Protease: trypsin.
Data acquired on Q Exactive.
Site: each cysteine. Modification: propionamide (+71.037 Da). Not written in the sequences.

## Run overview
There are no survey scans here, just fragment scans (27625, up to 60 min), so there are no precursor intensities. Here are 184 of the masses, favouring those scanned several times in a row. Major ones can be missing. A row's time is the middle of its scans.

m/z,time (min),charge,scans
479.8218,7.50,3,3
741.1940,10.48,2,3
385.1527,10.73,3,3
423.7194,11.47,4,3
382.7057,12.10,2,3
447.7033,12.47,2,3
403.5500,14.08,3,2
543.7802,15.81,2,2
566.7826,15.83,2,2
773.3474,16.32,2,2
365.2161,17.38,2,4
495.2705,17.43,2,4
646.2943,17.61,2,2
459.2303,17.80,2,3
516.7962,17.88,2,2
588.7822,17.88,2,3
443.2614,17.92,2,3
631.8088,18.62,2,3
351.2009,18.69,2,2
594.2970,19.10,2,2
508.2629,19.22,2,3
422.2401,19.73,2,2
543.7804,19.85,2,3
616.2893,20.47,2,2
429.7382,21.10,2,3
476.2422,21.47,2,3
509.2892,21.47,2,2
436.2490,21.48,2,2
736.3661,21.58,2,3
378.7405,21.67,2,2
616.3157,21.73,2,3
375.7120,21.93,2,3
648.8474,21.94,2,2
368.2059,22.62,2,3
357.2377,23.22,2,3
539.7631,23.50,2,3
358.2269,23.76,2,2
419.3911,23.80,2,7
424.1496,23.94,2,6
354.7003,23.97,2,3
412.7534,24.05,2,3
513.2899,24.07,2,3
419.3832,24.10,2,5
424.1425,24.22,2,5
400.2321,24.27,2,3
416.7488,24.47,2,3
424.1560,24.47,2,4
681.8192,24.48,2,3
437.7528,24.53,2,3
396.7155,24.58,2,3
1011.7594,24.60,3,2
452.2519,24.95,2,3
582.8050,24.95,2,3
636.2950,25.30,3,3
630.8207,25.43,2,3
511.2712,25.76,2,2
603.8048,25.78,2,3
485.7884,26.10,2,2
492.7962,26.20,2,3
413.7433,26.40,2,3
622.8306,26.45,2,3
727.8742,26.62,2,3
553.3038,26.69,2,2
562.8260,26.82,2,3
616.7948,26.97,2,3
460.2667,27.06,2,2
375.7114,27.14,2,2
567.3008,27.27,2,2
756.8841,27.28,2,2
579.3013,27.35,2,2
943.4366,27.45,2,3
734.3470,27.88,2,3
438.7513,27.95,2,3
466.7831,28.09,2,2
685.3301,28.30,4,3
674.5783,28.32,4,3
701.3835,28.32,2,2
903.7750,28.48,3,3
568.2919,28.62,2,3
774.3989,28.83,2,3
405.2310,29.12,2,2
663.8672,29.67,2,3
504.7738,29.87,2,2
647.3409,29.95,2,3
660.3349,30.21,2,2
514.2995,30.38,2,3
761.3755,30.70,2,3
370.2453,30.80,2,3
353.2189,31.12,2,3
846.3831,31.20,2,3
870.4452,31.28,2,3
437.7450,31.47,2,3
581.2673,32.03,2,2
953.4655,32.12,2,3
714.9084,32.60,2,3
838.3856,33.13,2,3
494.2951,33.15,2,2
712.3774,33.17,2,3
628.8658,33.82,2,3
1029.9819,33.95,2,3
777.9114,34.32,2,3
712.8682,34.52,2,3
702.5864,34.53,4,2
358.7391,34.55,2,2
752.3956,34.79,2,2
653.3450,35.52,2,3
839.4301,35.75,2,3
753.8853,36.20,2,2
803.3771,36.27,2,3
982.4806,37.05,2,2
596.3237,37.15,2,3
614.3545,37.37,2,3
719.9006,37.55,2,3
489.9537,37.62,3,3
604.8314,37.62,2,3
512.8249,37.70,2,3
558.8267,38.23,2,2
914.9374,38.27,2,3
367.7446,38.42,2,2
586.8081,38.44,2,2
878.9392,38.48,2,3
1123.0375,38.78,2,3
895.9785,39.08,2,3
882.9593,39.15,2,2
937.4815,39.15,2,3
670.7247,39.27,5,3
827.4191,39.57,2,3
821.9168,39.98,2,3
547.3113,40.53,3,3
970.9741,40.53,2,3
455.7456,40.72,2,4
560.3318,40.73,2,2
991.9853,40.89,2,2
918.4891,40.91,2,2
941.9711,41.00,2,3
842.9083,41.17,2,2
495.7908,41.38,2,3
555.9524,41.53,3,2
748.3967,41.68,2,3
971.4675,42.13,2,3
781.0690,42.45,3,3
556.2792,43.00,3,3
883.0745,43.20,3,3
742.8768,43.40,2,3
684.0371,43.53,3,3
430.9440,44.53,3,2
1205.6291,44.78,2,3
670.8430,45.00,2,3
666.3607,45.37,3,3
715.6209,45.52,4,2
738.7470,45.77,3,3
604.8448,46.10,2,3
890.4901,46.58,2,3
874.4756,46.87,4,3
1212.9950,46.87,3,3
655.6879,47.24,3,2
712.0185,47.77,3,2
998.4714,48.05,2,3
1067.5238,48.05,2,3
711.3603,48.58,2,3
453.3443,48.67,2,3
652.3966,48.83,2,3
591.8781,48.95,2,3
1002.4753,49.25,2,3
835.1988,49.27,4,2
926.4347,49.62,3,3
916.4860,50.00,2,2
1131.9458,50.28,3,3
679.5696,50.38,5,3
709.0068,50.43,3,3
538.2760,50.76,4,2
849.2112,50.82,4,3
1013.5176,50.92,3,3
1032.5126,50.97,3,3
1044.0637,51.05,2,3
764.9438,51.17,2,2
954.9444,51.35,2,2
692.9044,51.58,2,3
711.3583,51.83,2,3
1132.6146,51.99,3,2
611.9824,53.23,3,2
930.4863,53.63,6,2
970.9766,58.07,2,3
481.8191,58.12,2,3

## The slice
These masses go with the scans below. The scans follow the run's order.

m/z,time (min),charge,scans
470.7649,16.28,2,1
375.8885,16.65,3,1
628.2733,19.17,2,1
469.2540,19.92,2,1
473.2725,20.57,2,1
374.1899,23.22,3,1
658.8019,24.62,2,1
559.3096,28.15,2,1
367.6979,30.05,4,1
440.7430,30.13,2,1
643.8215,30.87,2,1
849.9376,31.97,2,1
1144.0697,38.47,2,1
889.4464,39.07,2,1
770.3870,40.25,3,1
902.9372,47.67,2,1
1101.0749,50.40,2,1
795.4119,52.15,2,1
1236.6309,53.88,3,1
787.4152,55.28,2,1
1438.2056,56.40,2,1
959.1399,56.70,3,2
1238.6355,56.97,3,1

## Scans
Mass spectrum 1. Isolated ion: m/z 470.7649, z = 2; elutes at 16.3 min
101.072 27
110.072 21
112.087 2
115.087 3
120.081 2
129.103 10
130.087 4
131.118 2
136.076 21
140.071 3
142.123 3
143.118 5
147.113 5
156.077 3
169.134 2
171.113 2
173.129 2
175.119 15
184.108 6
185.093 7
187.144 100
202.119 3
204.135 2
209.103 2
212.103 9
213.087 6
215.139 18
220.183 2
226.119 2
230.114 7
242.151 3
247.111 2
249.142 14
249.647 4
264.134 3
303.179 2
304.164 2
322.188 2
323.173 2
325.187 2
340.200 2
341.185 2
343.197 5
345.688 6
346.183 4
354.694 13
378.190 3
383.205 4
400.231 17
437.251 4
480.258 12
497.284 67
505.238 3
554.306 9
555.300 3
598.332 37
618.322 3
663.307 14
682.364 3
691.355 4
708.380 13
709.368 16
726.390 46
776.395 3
Proposed peptide: TLQTPPQR
Chance of being right: 99%
Alternatives: none close
Fragment matches: immonium Q 101.072, immonium R-NH3 112.087, y1 175.119, a2 187.144, internal QT-CO 202.119, internal QT-H2O 212.103, b2 215.139, internal PQ 226.119, internal QT 230.114, internal LQ 242.151, y2 303.179, internal PPQ 323.173, b3-H2O 325.187, b3 343.197, y6-H2O++ 354.694, y3-NH3 383.205, y3 400.231, y4-NH3 480.258, y4 497.284, y5 598.332, y6-H2O 708.380, y6-NH3 709.368, y6 726.390

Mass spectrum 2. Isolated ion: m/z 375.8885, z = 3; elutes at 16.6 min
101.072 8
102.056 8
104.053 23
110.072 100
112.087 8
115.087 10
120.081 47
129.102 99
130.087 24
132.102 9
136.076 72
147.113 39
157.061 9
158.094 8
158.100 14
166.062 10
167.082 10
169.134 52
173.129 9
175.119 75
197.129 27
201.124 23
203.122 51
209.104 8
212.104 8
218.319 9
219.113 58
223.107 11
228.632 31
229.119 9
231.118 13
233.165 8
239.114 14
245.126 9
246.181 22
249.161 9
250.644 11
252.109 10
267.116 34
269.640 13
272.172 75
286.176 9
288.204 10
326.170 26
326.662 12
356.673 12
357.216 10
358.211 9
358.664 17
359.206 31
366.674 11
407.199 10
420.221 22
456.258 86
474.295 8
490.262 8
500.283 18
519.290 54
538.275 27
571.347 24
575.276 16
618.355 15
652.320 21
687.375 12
Proposed peptide: none found

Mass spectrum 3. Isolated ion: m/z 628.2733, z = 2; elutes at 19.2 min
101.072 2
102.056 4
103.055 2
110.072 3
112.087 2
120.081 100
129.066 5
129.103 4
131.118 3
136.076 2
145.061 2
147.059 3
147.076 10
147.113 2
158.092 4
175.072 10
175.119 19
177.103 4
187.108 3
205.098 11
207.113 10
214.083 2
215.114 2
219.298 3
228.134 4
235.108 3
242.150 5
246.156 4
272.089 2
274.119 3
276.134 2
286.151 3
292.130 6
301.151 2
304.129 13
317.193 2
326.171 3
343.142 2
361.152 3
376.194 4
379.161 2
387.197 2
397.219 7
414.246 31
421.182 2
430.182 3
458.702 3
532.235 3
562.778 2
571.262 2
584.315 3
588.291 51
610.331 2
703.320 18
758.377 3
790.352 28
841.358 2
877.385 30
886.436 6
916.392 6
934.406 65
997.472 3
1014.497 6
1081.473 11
Proposed peptide: SSFGSSDCPAAR
Chance of being right: 99%
Alternatives: none close
Fragment matches: immonium R-NH3 112.087, immonium F 120.081, internal GS 145.061, a2 147.076, y1-NH3 158.092, b2 175.072, y1 175.119, internal FG-CO 177.103, internal FG 205.098, internal SF-CO 207.113, internal SF 235.108, y2 246.156, internal SFG-H2O 274.119, internal SFG 292.130, b3-H2O 304.129, y3 317.193, internal CPA 343.142, b4-H2O 361.152, b4 379.161, y4-NH3 397.219, y4 414.246, y9-H2O++ 458.702, y10-H2O++ 532.235, y5-NH3 571.262, y5 588.291, y6 703.320, y7 790.352, y8 877.385, y9-H2O 916.392, y9 934.406, y10 1081.473

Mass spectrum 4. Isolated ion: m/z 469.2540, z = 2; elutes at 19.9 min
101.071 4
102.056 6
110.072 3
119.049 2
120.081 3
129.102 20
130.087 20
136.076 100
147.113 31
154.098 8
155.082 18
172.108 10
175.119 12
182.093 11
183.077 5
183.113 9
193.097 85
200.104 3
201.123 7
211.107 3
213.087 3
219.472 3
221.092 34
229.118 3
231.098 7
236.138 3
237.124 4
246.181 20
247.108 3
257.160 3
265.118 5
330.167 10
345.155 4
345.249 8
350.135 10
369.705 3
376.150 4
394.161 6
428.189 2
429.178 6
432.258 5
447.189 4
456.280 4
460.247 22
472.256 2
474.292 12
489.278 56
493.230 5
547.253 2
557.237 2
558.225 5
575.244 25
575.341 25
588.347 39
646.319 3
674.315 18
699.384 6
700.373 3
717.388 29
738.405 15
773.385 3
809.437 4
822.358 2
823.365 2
Proposed peptide: QAYTEVVK
Chance of being right: 99%
Alternatives: none close
Fragment matches: a1 101.071, immonium E 102.056, y1-H2O 129.102, y1-NH3 130.087, immonium Y 136.076, y1 147.113, a2 172.108, b2-H2O 182.093, b2-NH3 183.077, b2 200.104, internal EV-CO 201.123, internal EV-H2O 211.107, internal TE-H2O 213.087, internal EV 229.118, internal TE 231.098, internal YT-CO 237.124, y2 246.181, internal YT-H2O 247.108, internal YT 265.118, internal TEV 330.167, b3-H2O 345.155, y3 345.249, y6++ 369.705, internal YTE-H2O 376.150, internal YTE 394.161, b4-NH3 447.189, y4-H2O 456.280, p-H2O++ 460.247, y4 474.292, internal YTEV 493.230, b5-H2O 575.244, y5 575.341, b6-H2O 674.315, y6 738.405, b7-H2O 773.385, y7 809.437
Likely also present: GYEVGGTVR (2+), giving y1 175.119, b2 221.092, b3 350.135, y4 432.258, y5 489.278, y6 588.347, y7 717.388

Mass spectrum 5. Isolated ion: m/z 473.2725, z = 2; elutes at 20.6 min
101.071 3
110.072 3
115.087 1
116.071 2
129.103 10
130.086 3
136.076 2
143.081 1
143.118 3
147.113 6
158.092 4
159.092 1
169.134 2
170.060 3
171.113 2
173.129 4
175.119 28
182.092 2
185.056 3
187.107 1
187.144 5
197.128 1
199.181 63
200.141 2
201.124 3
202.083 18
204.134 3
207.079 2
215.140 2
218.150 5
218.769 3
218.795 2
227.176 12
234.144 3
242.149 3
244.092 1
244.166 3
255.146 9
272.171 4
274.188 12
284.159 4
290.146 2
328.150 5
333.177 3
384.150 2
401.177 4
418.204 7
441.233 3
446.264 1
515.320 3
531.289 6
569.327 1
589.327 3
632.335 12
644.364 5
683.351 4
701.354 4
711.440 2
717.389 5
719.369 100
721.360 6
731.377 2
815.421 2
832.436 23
Proposed peptide: IISTIQDR
Chance of being right: 99%
Alternatives: none close
Fragment matches: immonium Q 101.071, y1-NH3 158.092, internal IS-CO 173.129, y1 175.119, internal TI-CO 187.144, internal TI-H2O 197.128, a2 199.181, internal IS 201.124, internal TI 215.140, b2 227.176, internal IQ 242.149, internal QD 244.092, y2 290.146, y3-NH3 401.177, y3 418.204, y4 531.289, y5 632.335, y6-H2O 701.354, y6 719.369, y7-NH3 815.421

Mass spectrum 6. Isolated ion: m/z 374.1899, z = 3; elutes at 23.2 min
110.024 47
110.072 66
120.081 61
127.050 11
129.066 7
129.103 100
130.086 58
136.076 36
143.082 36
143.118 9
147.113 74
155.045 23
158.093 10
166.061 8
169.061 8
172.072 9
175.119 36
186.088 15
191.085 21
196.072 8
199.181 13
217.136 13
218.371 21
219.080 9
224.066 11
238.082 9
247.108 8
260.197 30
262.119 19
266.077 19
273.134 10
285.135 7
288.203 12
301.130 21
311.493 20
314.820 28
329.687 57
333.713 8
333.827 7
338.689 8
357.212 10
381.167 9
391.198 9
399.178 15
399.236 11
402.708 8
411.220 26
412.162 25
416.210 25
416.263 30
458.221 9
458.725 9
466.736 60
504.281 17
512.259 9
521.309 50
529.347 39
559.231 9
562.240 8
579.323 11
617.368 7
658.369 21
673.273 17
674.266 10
Proposed peptide: NGQYHFNLK
Chance of being right: 99%
Alternatives: none close
Fragment matches: immonium H 110.072, immonium F 120.081, y1-H2O 129.103, y1-NH3 130.086, immonium Y 136.076, y1 147.113, b2-NH3 155.045, internal GQ-CO 158.093, b2 172.072, internal GQ 186.088, y2 260.197, internal FN 262.119, internal YH-CO 273.134, internal HF 285.135, internal YH 301.130, y5++ 329.687, y3-NH3 357.212, internal HFN 399.178, y6-NH3++ 402.708, y6++ 411.220, y7-NH3++ 466.736, y4-NH3 504.281, internal HFNL 512.259, y4 521.309, internal YHFN 562.240, y5 658.369

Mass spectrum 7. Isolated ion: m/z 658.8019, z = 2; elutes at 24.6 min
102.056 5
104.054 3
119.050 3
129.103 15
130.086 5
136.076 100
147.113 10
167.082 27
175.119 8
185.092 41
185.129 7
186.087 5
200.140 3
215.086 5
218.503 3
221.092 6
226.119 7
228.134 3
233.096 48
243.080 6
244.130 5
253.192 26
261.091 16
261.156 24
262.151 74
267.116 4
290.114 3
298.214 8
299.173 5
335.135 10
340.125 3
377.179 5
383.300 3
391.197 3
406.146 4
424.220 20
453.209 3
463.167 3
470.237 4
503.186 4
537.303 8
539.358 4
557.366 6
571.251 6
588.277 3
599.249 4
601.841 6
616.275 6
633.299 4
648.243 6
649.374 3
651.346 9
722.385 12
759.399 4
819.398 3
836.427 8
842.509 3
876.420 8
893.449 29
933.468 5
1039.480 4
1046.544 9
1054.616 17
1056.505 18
Proposed peptide: EMYGNANLYNK
Chance of being right: 99%
Alternatives: none close
Fragment matches: a1 102.056, immonium M 104.054, y1-H2O 129.103, y1-NH3 130.086, immonium Y 136.076, y1 147.113, internal NA 186.087, internal NL-CO 200.140, internal YG 221.092, internal NL 228.134, a2 233.096, b2-H2O 243.080, y2-NH3 244.130, b2 261.091, y2 261.156, internal ANL 299.173, internal YGN 335.135, internal NLY 391.197, b3-H2O 406.146, y3 424.220, b4-H2O 463.167, y4 537.303, b6-H2O 648.243, y5 651.346, y6 722.385, y7-NH3 819.398, y7 836.427, y8-NH3 876.420, y8 893.449, y9-NH3 1039.480, y9 1056.505

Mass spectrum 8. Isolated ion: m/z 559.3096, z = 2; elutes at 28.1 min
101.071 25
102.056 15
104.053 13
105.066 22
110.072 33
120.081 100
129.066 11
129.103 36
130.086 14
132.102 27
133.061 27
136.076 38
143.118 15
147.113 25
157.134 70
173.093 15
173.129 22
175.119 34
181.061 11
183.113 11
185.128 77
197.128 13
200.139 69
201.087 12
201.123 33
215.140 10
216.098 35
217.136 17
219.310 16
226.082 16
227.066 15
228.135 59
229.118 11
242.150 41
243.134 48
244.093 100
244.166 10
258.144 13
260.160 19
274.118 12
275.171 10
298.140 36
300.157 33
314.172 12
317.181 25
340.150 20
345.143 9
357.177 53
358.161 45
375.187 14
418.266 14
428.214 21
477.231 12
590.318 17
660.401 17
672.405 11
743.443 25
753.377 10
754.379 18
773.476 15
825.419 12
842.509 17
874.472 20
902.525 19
Proposed peptide: SQELLETGIK
Chance of being right: 75%
Alternatives: something else (confidence 25%)
Fragment matches: immonium Q 101.071, immonium E 102.056, y1-H2O 129.103, y1-NH3 130.086, y1 147.113, b2 216.098, b3 345.143, y4 418.266, y6 660.401, y7 773.476, y8 902.525

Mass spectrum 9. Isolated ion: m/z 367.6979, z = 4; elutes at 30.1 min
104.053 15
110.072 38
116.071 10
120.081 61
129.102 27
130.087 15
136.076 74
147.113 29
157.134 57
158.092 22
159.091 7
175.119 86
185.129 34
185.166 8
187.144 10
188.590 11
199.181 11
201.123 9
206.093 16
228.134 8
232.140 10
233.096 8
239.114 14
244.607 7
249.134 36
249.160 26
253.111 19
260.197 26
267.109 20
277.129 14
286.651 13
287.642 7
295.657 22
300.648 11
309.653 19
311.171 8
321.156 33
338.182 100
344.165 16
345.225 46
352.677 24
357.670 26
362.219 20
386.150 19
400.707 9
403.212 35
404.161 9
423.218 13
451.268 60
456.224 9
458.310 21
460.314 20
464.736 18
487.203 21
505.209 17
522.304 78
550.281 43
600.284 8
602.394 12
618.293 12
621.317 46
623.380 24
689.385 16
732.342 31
Proposed peptide: HEHTLNLTALYR
Chance of being right: 50%
Alternatives: HEHTLNLTAIYR (confidence 50%)
Fragment matches (top candidate): immonium H 110.072, immonium Y 136.076, internal AL-CO 157.134, y1-NH3 158.092, y1 175.119, internal AL 185.129, internal LN 228.134, a2 239.114, b4++ 253.111, b2 267.109, b5-H2O++ 300.648, b5++ 309.653, y2-NH3 321.156, y2 338.182, b6-H2O++ 357.670, b7++ 423.218, y3 451.268, b8-H2O++ 464.736, b4-H2O 487.203, b4 505.209, y4 522.304, b5-H2O 600.284, b5 618.293, b6 732.342

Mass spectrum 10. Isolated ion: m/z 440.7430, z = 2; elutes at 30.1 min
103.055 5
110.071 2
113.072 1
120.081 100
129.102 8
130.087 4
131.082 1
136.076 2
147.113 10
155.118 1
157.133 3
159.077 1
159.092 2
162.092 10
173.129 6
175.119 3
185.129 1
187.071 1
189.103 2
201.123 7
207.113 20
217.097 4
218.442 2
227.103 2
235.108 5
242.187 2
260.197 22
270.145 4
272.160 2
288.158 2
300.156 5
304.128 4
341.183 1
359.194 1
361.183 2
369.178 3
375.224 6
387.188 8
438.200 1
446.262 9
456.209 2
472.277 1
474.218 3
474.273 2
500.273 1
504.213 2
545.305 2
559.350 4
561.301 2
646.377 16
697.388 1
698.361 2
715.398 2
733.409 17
Proposed peptide: FSSLADLK
Chance of being right: 99%
Alternatives: none close
Fragment matches: immonium F 120.081, y1-H2O 129.102, y1-NH3 130.087, y1 147.113, internal LA-CO 157.133, internal AD-CO 159.077, internal SL-CO 173.129, internal LA 185.129, internal AD 187.071, internal SL 201.123, a2 207.113, b2-H2O 217.097, b2 235.108, y2-H2O 242.187, y2 260.197, internal SSL-H2O 270.145, internal SLA 272.160, internal SSL 288.158, internal LAD 300.156, b3-H2O 304.128, internal SSLA 359.194, y3 375.224, internal SLAD 387.188, y4 446.262, y5 559.350, y6 646.377, y7-H2O 715.398, y7 733.409

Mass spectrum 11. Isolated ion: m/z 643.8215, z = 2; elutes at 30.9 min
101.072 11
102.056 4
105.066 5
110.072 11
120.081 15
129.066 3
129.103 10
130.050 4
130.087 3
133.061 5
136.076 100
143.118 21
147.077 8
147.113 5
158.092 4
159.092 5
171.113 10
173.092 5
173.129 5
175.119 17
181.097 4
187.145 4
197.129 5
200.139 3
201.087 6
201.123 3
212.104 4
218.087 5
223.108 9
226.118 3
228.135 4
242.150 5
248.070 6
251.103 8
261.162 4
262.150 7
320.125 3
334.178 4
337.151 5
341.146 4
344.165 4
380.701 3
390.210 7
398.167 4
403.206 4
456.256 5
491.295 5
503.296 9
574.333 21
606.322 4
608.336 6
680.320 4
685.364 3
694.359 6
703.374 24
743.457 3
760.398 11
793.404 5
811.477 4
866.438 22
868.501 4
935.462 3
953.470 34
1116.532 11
Proposed peptide: GLYSYEALQSR
Chance of being right: 99%
Alternatives: none close
Fragment matches: immonium Q 101.072, immonium E 102.056, immonium Y 136.076, a2 143.118, y1-NH3 158.092, b2 171.113, internal EA-CO 173.092, y1 175.119, internal EA 201.087, internal YS-CO 223.108, internal LQ 242.150, internal YS 251.103, y2 262.150, b3 334.178, y3 390.210, y4 503.296, y5 574.333, y6-H2O 685.364, y6 703.374, y7 866.438, y8-H2O 935.462, y8 953.470, y9 1116.532

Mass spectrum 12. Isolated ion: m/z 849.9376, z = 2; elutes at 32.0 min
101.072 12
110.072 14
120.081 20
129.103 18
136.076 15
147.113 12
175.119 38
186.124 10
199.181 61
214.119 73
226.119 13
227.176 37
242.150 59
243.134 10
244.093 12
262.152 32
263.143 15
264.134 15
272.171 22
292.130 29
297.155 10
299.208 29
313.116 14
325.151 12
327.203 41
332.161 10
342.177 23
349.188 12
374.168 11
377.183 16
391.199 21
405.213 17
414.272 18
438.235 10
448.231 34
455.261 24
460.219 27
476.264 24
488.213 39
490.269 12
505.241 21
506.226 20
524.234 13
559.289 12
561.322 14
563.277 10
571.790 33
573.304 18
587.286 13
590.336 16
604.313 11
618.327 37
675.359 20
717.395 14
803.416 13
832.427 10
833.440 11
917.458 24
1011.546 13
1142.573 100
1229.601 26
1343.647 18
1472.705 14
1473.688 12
Proposed peptide: LLENSPQNQNLWSR
Chance of being right: 99%
Alternatives: none close
Fragment matches: immonium Q 101.072, y1 175.119, a2 199.181, b2 227.176, y2 262.152, y3 448.231, y9-NH3++ 563.277, y9++ 571.790, y5 675.359, y6 803.416, y7 917.458, y9 1142.573, y10 1229.601, y11 1343.647

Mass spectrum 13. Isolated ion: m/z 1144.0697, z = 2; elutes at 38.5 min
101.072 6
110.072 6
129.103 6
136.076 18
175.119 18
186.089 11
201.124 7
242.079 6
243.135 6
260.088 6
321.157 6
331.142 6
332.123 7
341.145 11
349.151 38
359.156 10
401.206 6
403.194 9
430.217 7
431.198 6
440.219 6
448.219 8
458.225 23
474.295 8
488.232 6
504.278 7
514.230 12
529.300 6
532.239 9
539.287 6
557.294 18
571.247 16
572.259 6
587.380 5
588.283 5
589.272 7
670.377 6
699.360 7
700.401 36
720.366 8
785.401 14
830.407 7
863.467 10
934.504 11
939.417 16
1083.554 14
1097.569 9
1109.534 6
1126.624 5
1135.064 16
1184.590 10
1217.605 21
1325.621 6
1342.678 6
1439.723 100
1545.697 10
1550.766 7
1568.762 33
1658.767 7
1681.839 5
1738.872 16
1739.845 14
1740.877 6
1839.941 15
Proposed peptide: QGYVTGIEPGTSYAYPVTVER
Chance of being right: 99%
Alternatives: none close
Fragment matches: a1 101.072, immonium Y 136.076, y1 175.119, b2 186.089, internal VT 201.124, internal IE 243.135, a3 321.157, b3-H2O 331.142, b3-NH3 332.123, b3 349.151, internal TGIE 401.206, b4-NH3 431.198, b4 448.219, y4 504.278, b5-NH3 532.239, b6-H2O 588.283, b6-NH3 589.272, y6 700.401, y13++ 720.366, b8-H2O 830.407, y7 863.467, y8 934.504, y9 1097.569, p-H2O++ 1135.064, y10 1184.590, y12 1342.678, y13 1439.723, y14-H2O 1550.766, y14 1568.762, y15 1681.839, y16 1738.872, y17 1839.941

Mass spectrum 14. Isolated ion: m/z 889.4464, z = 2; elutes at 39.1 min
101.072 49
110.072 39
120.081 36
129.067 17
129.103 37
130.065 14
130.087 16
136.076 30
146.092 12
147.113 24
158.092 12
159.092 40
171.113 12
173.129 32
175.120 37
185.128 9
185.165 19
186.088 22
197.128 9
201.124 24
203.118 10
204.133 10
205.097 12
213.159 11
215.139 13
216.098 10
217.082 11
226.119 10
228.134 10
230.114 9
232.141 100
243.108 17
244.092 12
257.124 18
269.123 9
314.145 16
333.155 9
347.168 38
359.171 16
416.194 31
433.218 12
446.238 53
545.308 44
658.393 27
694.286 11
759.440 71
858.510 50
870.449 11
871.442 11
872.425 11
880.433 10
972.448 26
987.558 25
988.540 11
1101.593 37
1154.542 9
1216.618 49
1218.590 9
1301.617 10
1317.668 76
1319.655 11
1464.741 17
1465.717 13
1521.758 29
Proposed peptide: AGQGFTDNEVTLVVDGR
Chance of being right: 90%
Alternatives: none close
Fragment matches: a2 101.072, immonium F 120.081, b2 129.067, y1-NH3 158.092, internal VT-CO 173.129, y1 175.120, internal LV-CO 185.165, internal GQ 186.088, internal TL-H2O 197.128, internal VT 201.124, internal GF 205.097, internal LV 213.159, internal TL 215.139, internal NE-CO 216.098, internal TD 217.082, y2 232.141, internal GQG 243.108, internal NE 244.092, b3 257.124, b4 314.145, internal QGF 333.155, y3 347.168, y4 446.238, y5 545.308, y6 658.393, y7 759.440, y8 858.510, p-H2O++ 880.433, y9 987.558, y10 1101.593, y11 1216.618, y12 1317.668, y13 1464.741, y14 1521.758

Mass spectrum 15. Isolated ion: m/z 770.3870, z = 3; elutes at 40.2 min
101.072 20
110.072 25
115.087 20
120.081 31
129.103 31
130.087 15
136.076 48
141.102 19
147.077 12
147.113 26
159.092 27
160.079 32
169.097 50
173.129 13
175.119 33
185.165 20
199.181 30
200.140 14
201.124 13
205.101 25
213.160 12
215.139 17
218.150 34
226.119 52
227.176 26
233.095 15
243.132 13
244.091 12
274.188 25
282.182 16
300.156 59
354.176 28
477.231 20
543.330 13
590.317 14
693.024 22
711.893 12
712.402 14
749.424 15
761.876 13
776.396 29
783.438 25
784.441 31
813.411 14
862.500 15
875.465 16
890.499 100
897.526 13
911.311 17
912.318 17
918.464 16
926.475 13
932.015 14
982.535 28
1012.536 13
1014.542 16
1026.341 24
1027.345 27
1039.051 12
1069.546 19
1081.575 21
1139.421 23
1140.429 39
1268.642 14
Proposed peptide: MTPQQVDQIAQGHVWLGSDAK
Chance of being right: 99%
Alternatives: none close
Fragment matches: immonium Q 101.072, immonium H 110.072, y1-H2O 129.103, y1-NH3 130.087, y1 147.113, immonium W 159.092, y2-H2O 200.140, y2-NH3 201.124, a2 205.101, y2 218.150, b2 233.095, internal PQQ 354.176, y5 477.231, y6 590.317, y19+++ 693.024, y7 776.396, y8 875.465, y17++ 926.475, y10 1069.546, y12 1268.642

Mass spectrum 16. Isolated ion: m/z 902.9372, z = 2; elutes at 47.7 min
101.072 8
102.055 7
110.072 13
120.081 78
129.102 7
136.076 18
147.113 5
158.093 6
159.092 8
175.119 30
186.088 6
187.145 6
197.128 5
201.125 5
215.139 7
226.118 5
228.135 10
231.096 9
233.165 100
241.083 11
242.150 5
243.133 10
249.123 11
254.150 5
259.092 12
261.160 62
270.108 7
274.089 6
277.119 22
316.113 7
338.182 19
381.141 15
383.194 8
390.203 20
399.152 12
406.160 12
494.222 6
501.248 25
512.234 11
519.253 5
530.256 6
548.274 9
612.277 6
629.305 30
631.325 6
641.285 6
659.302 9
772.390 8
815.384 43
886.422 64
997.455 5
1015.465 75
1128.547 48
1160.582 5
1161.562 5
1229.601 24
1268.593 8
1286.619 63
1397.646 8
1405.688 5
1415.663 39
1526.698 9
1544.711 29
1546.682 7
Proposed peptide: LFEEGTLEAWQYYR
Chance of being right: 99%
Alternatives: none close
Fragment matches: immonium Q 101.072, immonium E 102.055, immonium F 120.081, immonium Y 136.076, y1-NH3 158.093, immonium W 159.092, y1 175.119, internal TL-CO 187.145, internal TL-H2O 197.128, internal TL 215.139, internal EE-CO 231.096, a2 233.165, internal EE-H2O 241.083, internal LE 243.133, internal FE-CO 249.123, internal EE 259.092, b2 261.160, internal FE 277.119, internal EEG 316.113, y2 338.182, b3 390.203, internal FEE 406.160, y3 501.248, y4-NH3 612.277, y4 629.305, b6-H2O 659.302, b7-H2O 772.390, y5 815.384, y6 886.422, y7-H2O 997.455, y7 1015.465, y8 1128.547, y9 1229.601, y10 1286.619, y11-H2O 1397.646, y11 1415.663, y12-H2O 1526.698, y12 1544.711

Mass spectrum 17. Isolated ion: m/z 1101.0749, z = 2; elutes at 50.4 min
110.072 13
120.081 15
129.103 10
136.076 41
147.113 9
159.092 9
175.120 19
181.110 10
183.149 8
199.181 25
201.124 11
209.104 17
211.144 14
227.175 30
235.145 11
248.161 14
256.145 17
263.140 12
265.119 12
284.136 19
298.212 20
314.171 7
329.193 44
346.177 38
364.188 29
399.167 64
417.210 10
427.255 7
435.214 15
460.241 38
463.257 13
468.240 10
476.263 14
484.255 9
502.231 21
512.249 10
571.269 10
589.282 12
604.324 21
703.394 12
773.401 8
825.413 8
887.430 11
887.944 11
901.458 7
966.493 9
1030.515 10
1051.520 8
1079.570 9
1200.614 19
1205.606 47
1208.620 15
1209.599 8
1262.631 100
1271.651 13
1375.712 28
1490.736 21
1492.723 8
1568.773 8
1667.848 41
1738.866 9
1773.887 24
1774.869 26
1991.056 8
Proposed peptide: VTYVAPADLAGLEQAIEPDTK
Chance of being right: 99%
Alternatives: none close
Fragment matches: y1-H2O 129.103, immonium Y 136.076, y1 147.113, b2 201.124, y2 248.161, internal AIE 314.171, b3-H2O 346.177, b3 364.188, y4 460.241, b4 463.257, y5-H2O 571.269, y5 589.282, y7 773.401, y8 901.458, y9 1030.515, y11 1200.614, y12 1271.651, y16 1667.848

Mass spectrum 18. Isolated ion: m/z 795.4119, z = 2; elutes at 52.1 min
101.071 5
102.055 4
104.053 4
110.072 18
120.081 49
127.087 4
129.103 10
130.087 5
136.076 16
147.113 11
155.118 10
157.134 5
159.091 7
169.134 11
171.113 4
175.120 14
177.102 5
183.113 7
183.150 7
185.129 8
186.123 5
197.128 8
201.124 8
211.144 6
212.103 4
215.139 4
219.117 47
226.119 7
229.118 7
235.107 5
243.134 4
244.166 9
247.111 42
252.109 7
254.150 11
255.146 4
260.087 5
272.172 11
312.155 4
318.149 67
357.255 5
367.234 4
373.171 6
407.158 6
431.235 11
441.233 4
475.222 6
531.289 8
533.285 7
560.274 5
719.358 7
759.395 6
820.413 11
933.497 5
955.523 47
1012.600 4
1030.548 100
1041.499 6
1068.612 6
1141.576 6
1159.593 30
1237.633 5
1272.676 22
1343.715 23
Proposed peptide: M[+15.9949]VALEPITWFNPR
Chance of being right: 99%
Alternatives: none close
Fragment matches: immonium E 102.055, immonium M 104.053, immonium F 120.081, internal AL-CO 157.134, immonium W 159.091, internal VA 171.113, y1 175.120, b2-CH4SO 183.113, internal PI-CO 183.150, internal AL 185.129, internal IT-H2O 197.128, internal PI 211.144, internal NP 212.103, internal IT 215.139, a2 219.117, internal LE 243.134, b2 247.111, b3-CH4SO 254.150, y2-NH3 255.146, y2 272.172, b3 318.149, b4-CH4SO 367.234, b4 431.235, internal EPIT 441.233, y4 533.285, b5 560.274, y5 719.358, y6 820.413, y7 933.497, y8 1030.548, y9-H2O 1141.576, y9 1159.593, y10 1272.676, y11 1343.715
Likely also present: FSGDLLPVLDNLER (2+), giving b2 235.107, b4 407.158, y4 531.289, y8 955.523, y9 1068.612

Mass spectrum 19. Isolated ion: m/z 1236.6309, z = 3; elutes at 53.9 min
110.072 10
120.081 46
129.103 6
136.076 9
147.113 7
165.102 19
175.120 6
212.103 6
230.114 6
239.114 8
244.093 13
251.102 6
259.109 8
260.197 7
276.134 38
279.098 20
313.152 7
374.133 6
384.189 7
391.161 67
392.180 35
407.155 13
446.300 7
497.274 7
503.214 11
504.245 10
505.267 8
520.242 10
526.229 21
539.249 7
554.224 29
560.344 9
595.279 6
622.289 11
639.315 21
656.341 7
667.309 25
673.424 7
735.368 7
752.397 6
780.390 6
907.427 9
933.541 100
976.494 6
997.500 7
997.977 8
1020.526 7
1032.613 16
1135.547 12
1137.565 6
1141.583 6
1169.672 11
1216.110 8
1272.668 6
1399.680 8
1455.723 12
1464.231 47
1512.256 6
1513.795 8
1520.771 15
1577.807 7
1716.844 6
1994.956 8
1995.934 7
Proposed peptide: FQDYILPNTALASHDIDANYFQHVPYLNSVLK via the M+1 peak
Chance of being right: 90%
Alternatives: none close
Fragment matches: immonium H 110.072, immonium F 120.081, y1-H2O 129.103, immonium Y 136.076, y1 147.113, internal PN 212.103, internal QD 244.093, internal DY-CO 251.102, b2-NH3 259.109, y2 260.197, b2 276.134, internal DY 279.098, internal PNT 313.152, b3-NH3 374.133, internal PNTA 384.189, b3 391.161, internal DYI 392.180, internal QDY 407.155, y4 446.300, internal PNTAL 497.274, internal DYIL 505.267, internal QDYI 520.242, a4 526.229, b4 554.224, y5 560.344, a5 639.315, b5 667.309, y6 673.424, a6 752.397, b6 780.390, y8 933.541, y9 1032.613, y10 1169.672, y21++ 1216.110, y22++ 1272.668, y26-NH3++ 1455.723, y26++ 1464.231, y27-NH3++ 1512.256, y27++ 1520.771

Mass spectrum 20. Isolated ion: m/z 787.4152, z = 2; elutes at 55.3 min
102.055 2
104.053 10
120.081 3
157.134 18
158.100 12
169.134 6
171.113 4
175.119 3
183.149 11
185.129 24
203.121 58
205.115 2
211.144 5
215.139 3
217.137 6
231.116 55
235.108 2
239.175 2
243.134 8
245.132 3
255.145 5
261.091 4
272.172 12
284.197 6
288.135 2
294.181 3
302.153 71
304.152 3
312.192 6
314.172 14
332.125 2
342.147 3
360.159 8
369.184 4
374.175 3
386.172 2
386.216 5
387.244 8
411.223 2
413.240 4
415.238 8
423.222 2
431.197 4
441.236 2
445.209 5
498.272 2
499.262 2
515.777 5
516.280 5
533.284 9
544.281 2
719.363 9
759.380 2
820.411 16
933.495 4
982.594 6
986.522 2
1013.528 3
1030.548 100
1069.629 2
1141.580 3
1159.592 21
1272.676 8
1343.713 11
Compared with scan 18, this peptide measures about 15.99 Da lighter. Shared peaks include scan 18's y4, y5, y6, y7, y8, y9, y10 and y11. Shifted by that mass: scan 18's b2 to 231.116, b3 to 302.153, b4 to 415.238, b5 to 544.281.
Proposed peptide: MVALEPITWFNPR
Chance of being right: 99%
Alternatives: none close
Fragment matches: immonium E 102.055, immonium M 104.053, immonium F 120.081, internal AL-CO 157.134, internal VA 171.113, y1 175.119, internal PI-CO 183.149, internal AL 185.129, a2 203.121, internal PI 211.144, internal IT 215.139, b2 231.116, internal LE 243.134, y2-NH3 255.145, y2 272.172, internal VAL 284.197, internal TW 288.135, internal PIT-H2O 294.181, b3 302.153, internal PIT 312.192, internal ALE 314.172, y3 386.216, a4 387.244, internal ALEP 411.223, internal VALE 413.240, b4 415.238, internal EPIT 441.236, internal PITW 498.272, y8++ 515.777, y8++ M+1 516.280, y4 533.284, b5 544.281, y5 719.363, internal PITWFN 759.380, y6 820.411, y7 933.495, y8-NH3 1013.528, y8 1030.548, y9-H2O 1141.580, y9 1159.592, y10 1272.676, y11 1343.713

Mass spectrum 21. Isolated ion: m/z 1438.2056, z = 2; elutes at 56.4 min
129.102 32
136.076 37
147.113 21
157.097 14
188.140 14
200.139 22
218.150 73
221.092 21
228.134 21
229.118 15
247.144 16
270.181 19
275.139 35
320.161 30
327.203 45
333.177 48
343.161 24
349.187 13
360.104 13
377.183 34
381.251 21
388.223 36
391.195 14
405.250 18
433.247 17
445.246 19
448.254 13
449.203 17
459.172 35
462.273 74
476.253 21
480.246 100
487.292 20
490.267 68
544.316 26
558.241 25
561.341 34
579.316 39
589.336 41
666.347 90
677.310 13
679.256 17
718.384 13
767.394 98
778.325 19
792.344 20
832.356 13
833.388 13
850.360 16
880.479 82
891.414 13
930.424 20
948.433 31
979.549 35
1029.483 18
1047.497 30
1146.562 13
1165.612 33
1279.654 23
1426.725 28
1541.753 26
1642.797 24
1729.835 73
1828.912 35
Proposed peptide: GVLGYVEDDVVSTDFNGEVLTSVFDAK
Chance of being right: 99%
Alternatives: none close
Fragment matches: a2 129.102, immonium Y 136.076, y1 147.113, b2 157.097, y2-H2O 200.139, y2 218.150, internal GY 221.092, internal VE 229.118, internal VF 247.144, b3 270.181, internal GYV 320.161, b4 327.203, y3 333.177, internal EDD 360.104, internal VLGY 433.247, internal GYVE 449.203, internal VEDD 459.172, a5 462.273, y4 480.246, b5 490.267, a6 561.341, y5 579.316, b6 589.336, y6 666.347, b7 718.384, y7 767.394, y8 880.479, b9-H2O 930.424, b9 948.433, y9 979.549, b10-H2O 1029.483, b10 1047.497, b11 1146.562, y11 1165.612, y12 1279.654, y13 1426.725, y14 1541.753, y15 1642.797, y16 1729.835, y17 1828.912

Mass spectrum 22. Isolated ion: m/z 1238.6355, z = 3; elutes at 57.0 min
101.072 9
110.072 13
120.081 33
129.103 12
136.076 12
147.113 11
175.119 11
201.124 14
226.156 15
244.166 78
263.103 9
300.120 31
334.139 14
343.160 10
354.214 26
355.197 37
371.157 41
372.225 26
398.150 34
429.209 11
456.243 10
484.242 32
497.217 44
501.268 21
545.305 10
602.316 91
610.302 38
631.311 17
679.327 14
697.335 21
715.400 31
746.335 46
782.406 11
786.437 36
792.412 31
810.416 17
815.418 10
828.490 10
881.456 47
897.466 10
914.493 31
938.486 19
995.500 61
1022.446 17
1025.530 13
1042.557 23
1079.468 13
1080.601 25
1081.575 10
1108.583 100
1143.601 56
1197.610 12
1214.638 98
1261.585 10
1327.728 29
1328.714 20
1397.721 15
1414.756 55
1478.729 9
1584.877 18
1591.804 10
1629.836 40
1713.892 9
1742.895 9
Proposed peptide: MEHVISLAGGIPSDALFDFEGLSIATQQAITEQPK
Chance of being right: 99%
Alternatives: none close
Fragment matches: immonium Q 101.072, immonium H 110.072, immonium F 120.081, y1-H2O 129.103, y1 147.113, internal IS 201.124, y2-H2O 226.156, y2 244.166, internal FD 263.103, internal PSD 300.120, internal FEG 334.139, y3-H2O 354.214, y3-NH3 355.197, internal PSDA 371.157, y3 372.225, b3 398.150, internal ATQQ 429.209, y4-NH3 484.242, b4 497.217, y4 501.268, y5 602.316, b5 610.302, internal PSDALF 631.311, b6-H2O 679.327, b6 697.335, y6 715.400, y7 786.437, b7-H2O 792.412, b7 810.416, b8 881.456, y8-NH3 897.466, y8 914.493, b9 938.486, b10 995.500, y9-NH3 1025.530, y9 1042.557, b11 1108.583, y10 1143.601, y11-NH3 1197.610, y11 1214.638, y12 1327.728, y13-NH3 1397.721, y13 1414.756, b15 1478.729, b16 1591.804, y16 1713.892

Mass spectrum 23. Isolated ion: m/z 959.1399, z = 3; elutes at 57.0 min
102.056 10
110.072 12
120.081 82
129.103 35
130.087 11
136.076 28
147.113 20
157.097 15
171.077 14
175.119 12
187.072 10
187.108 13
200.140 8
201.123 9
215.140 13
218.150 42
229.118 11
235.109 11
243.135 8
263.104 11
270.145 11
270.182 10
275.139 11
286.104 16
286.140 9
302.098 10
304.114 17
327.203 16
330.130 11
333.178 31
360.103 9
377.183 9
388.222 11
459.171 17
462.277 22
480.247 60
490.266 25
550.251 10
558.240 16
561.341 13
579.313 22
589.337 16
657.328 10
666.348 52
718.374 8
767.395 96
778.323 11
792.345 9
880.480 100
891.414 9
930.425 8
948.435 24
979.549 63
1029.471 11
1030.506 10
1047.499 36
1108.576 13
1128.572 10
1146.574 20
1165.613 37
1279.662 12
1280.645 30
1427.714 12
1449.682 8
Same neutral mass as scan 21, in a different charge state. Shared peaks include that scan's y4, y5, y6, y7, y8, y9, y11 and y12.
Proposed peptide: GVLGYVEDDVVSTDFNGEVLTSVFDAK
Chance of being right: 99%
Alternatives: none close
Fragment matches: immonium E 102.056, immonium F 120.081, a2 129.103, y1-NH3 130.087, immonium Y 136.076, y1 147.113, b2 157.097, internal GE 187.072, internal VS 187.108, y2-H2O 200.140, y2-NH3 201.123, internal LT 215.140, y2 218.150, internal VE 229.118, internal DF-CO 235.109, internal DF 263.104, b3 270.182, internal STD-H2O 286.104, internal GEV 286.140, internal STD 304.114, b4 327.203, internal DDV 330.130, y3 333.178, internal EDD 360.103, internal VEDD 459.171, y4 480.247, b5 490.266, a6 561.341, y5 579.313, b6 589.337, y6 666.348, b7 718.374, y7 767.395, y8 880.480, b9-H2O 930.425, b9 948.435, y9 979.549, b10 1047.499, b11 1146.574, y11 1165.613, y12 1279.662, b14 1449.682

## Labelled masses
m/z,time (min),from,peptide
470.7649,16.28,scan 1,TLQTPPQR
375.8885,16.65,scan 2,no label
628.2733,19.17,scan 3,SSFGSSDCPAAR
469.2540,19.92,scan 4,QAYTEVVK
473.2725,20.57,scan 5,IISTIQDR
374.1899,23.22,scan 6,NGQYHFNLK
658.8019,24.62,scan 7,EMYGNANLYNK
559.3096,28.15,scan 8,SQELLETGIK (uncertain)
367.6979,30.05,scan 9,HEHTLNLTALYR (I or L uncertain)
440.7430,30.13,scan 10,FSSLADLK
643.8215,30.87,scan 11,GLYSYEALQSR
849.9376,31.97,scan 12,LLENSPQNQNLWSR
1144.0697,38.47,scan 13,QGYVTGIEPGTSYAYPVTVER
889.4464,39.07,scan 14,AGQGFTDNEVTLVVDGR
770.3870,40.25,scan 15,MTPQQVDQIAQGHVWLGSDAK
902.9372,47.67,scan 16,LFEEGTLEAWQYYR
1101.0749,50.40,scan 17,VTYVAPADLAGLEQAIEPDTK
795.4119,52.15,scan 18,M[+15.9949]VALEPITWFNPR
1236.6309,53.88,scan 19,FQDYILPNTALASHDIDANYFQHVPYLNSVLK via the M+1 peak
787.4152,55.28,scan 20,MVALEPITWFNPR
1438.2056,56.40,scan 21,GVLGYVEDDVVSTDFNGEVLTSVFDAK
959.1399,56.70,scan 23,GVLGYVEDDVVSTDFNGEVLTSVFDAK
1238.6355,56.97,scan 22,MEHVISLAGGIPSDALFDFEGLSIATQQAITEQPK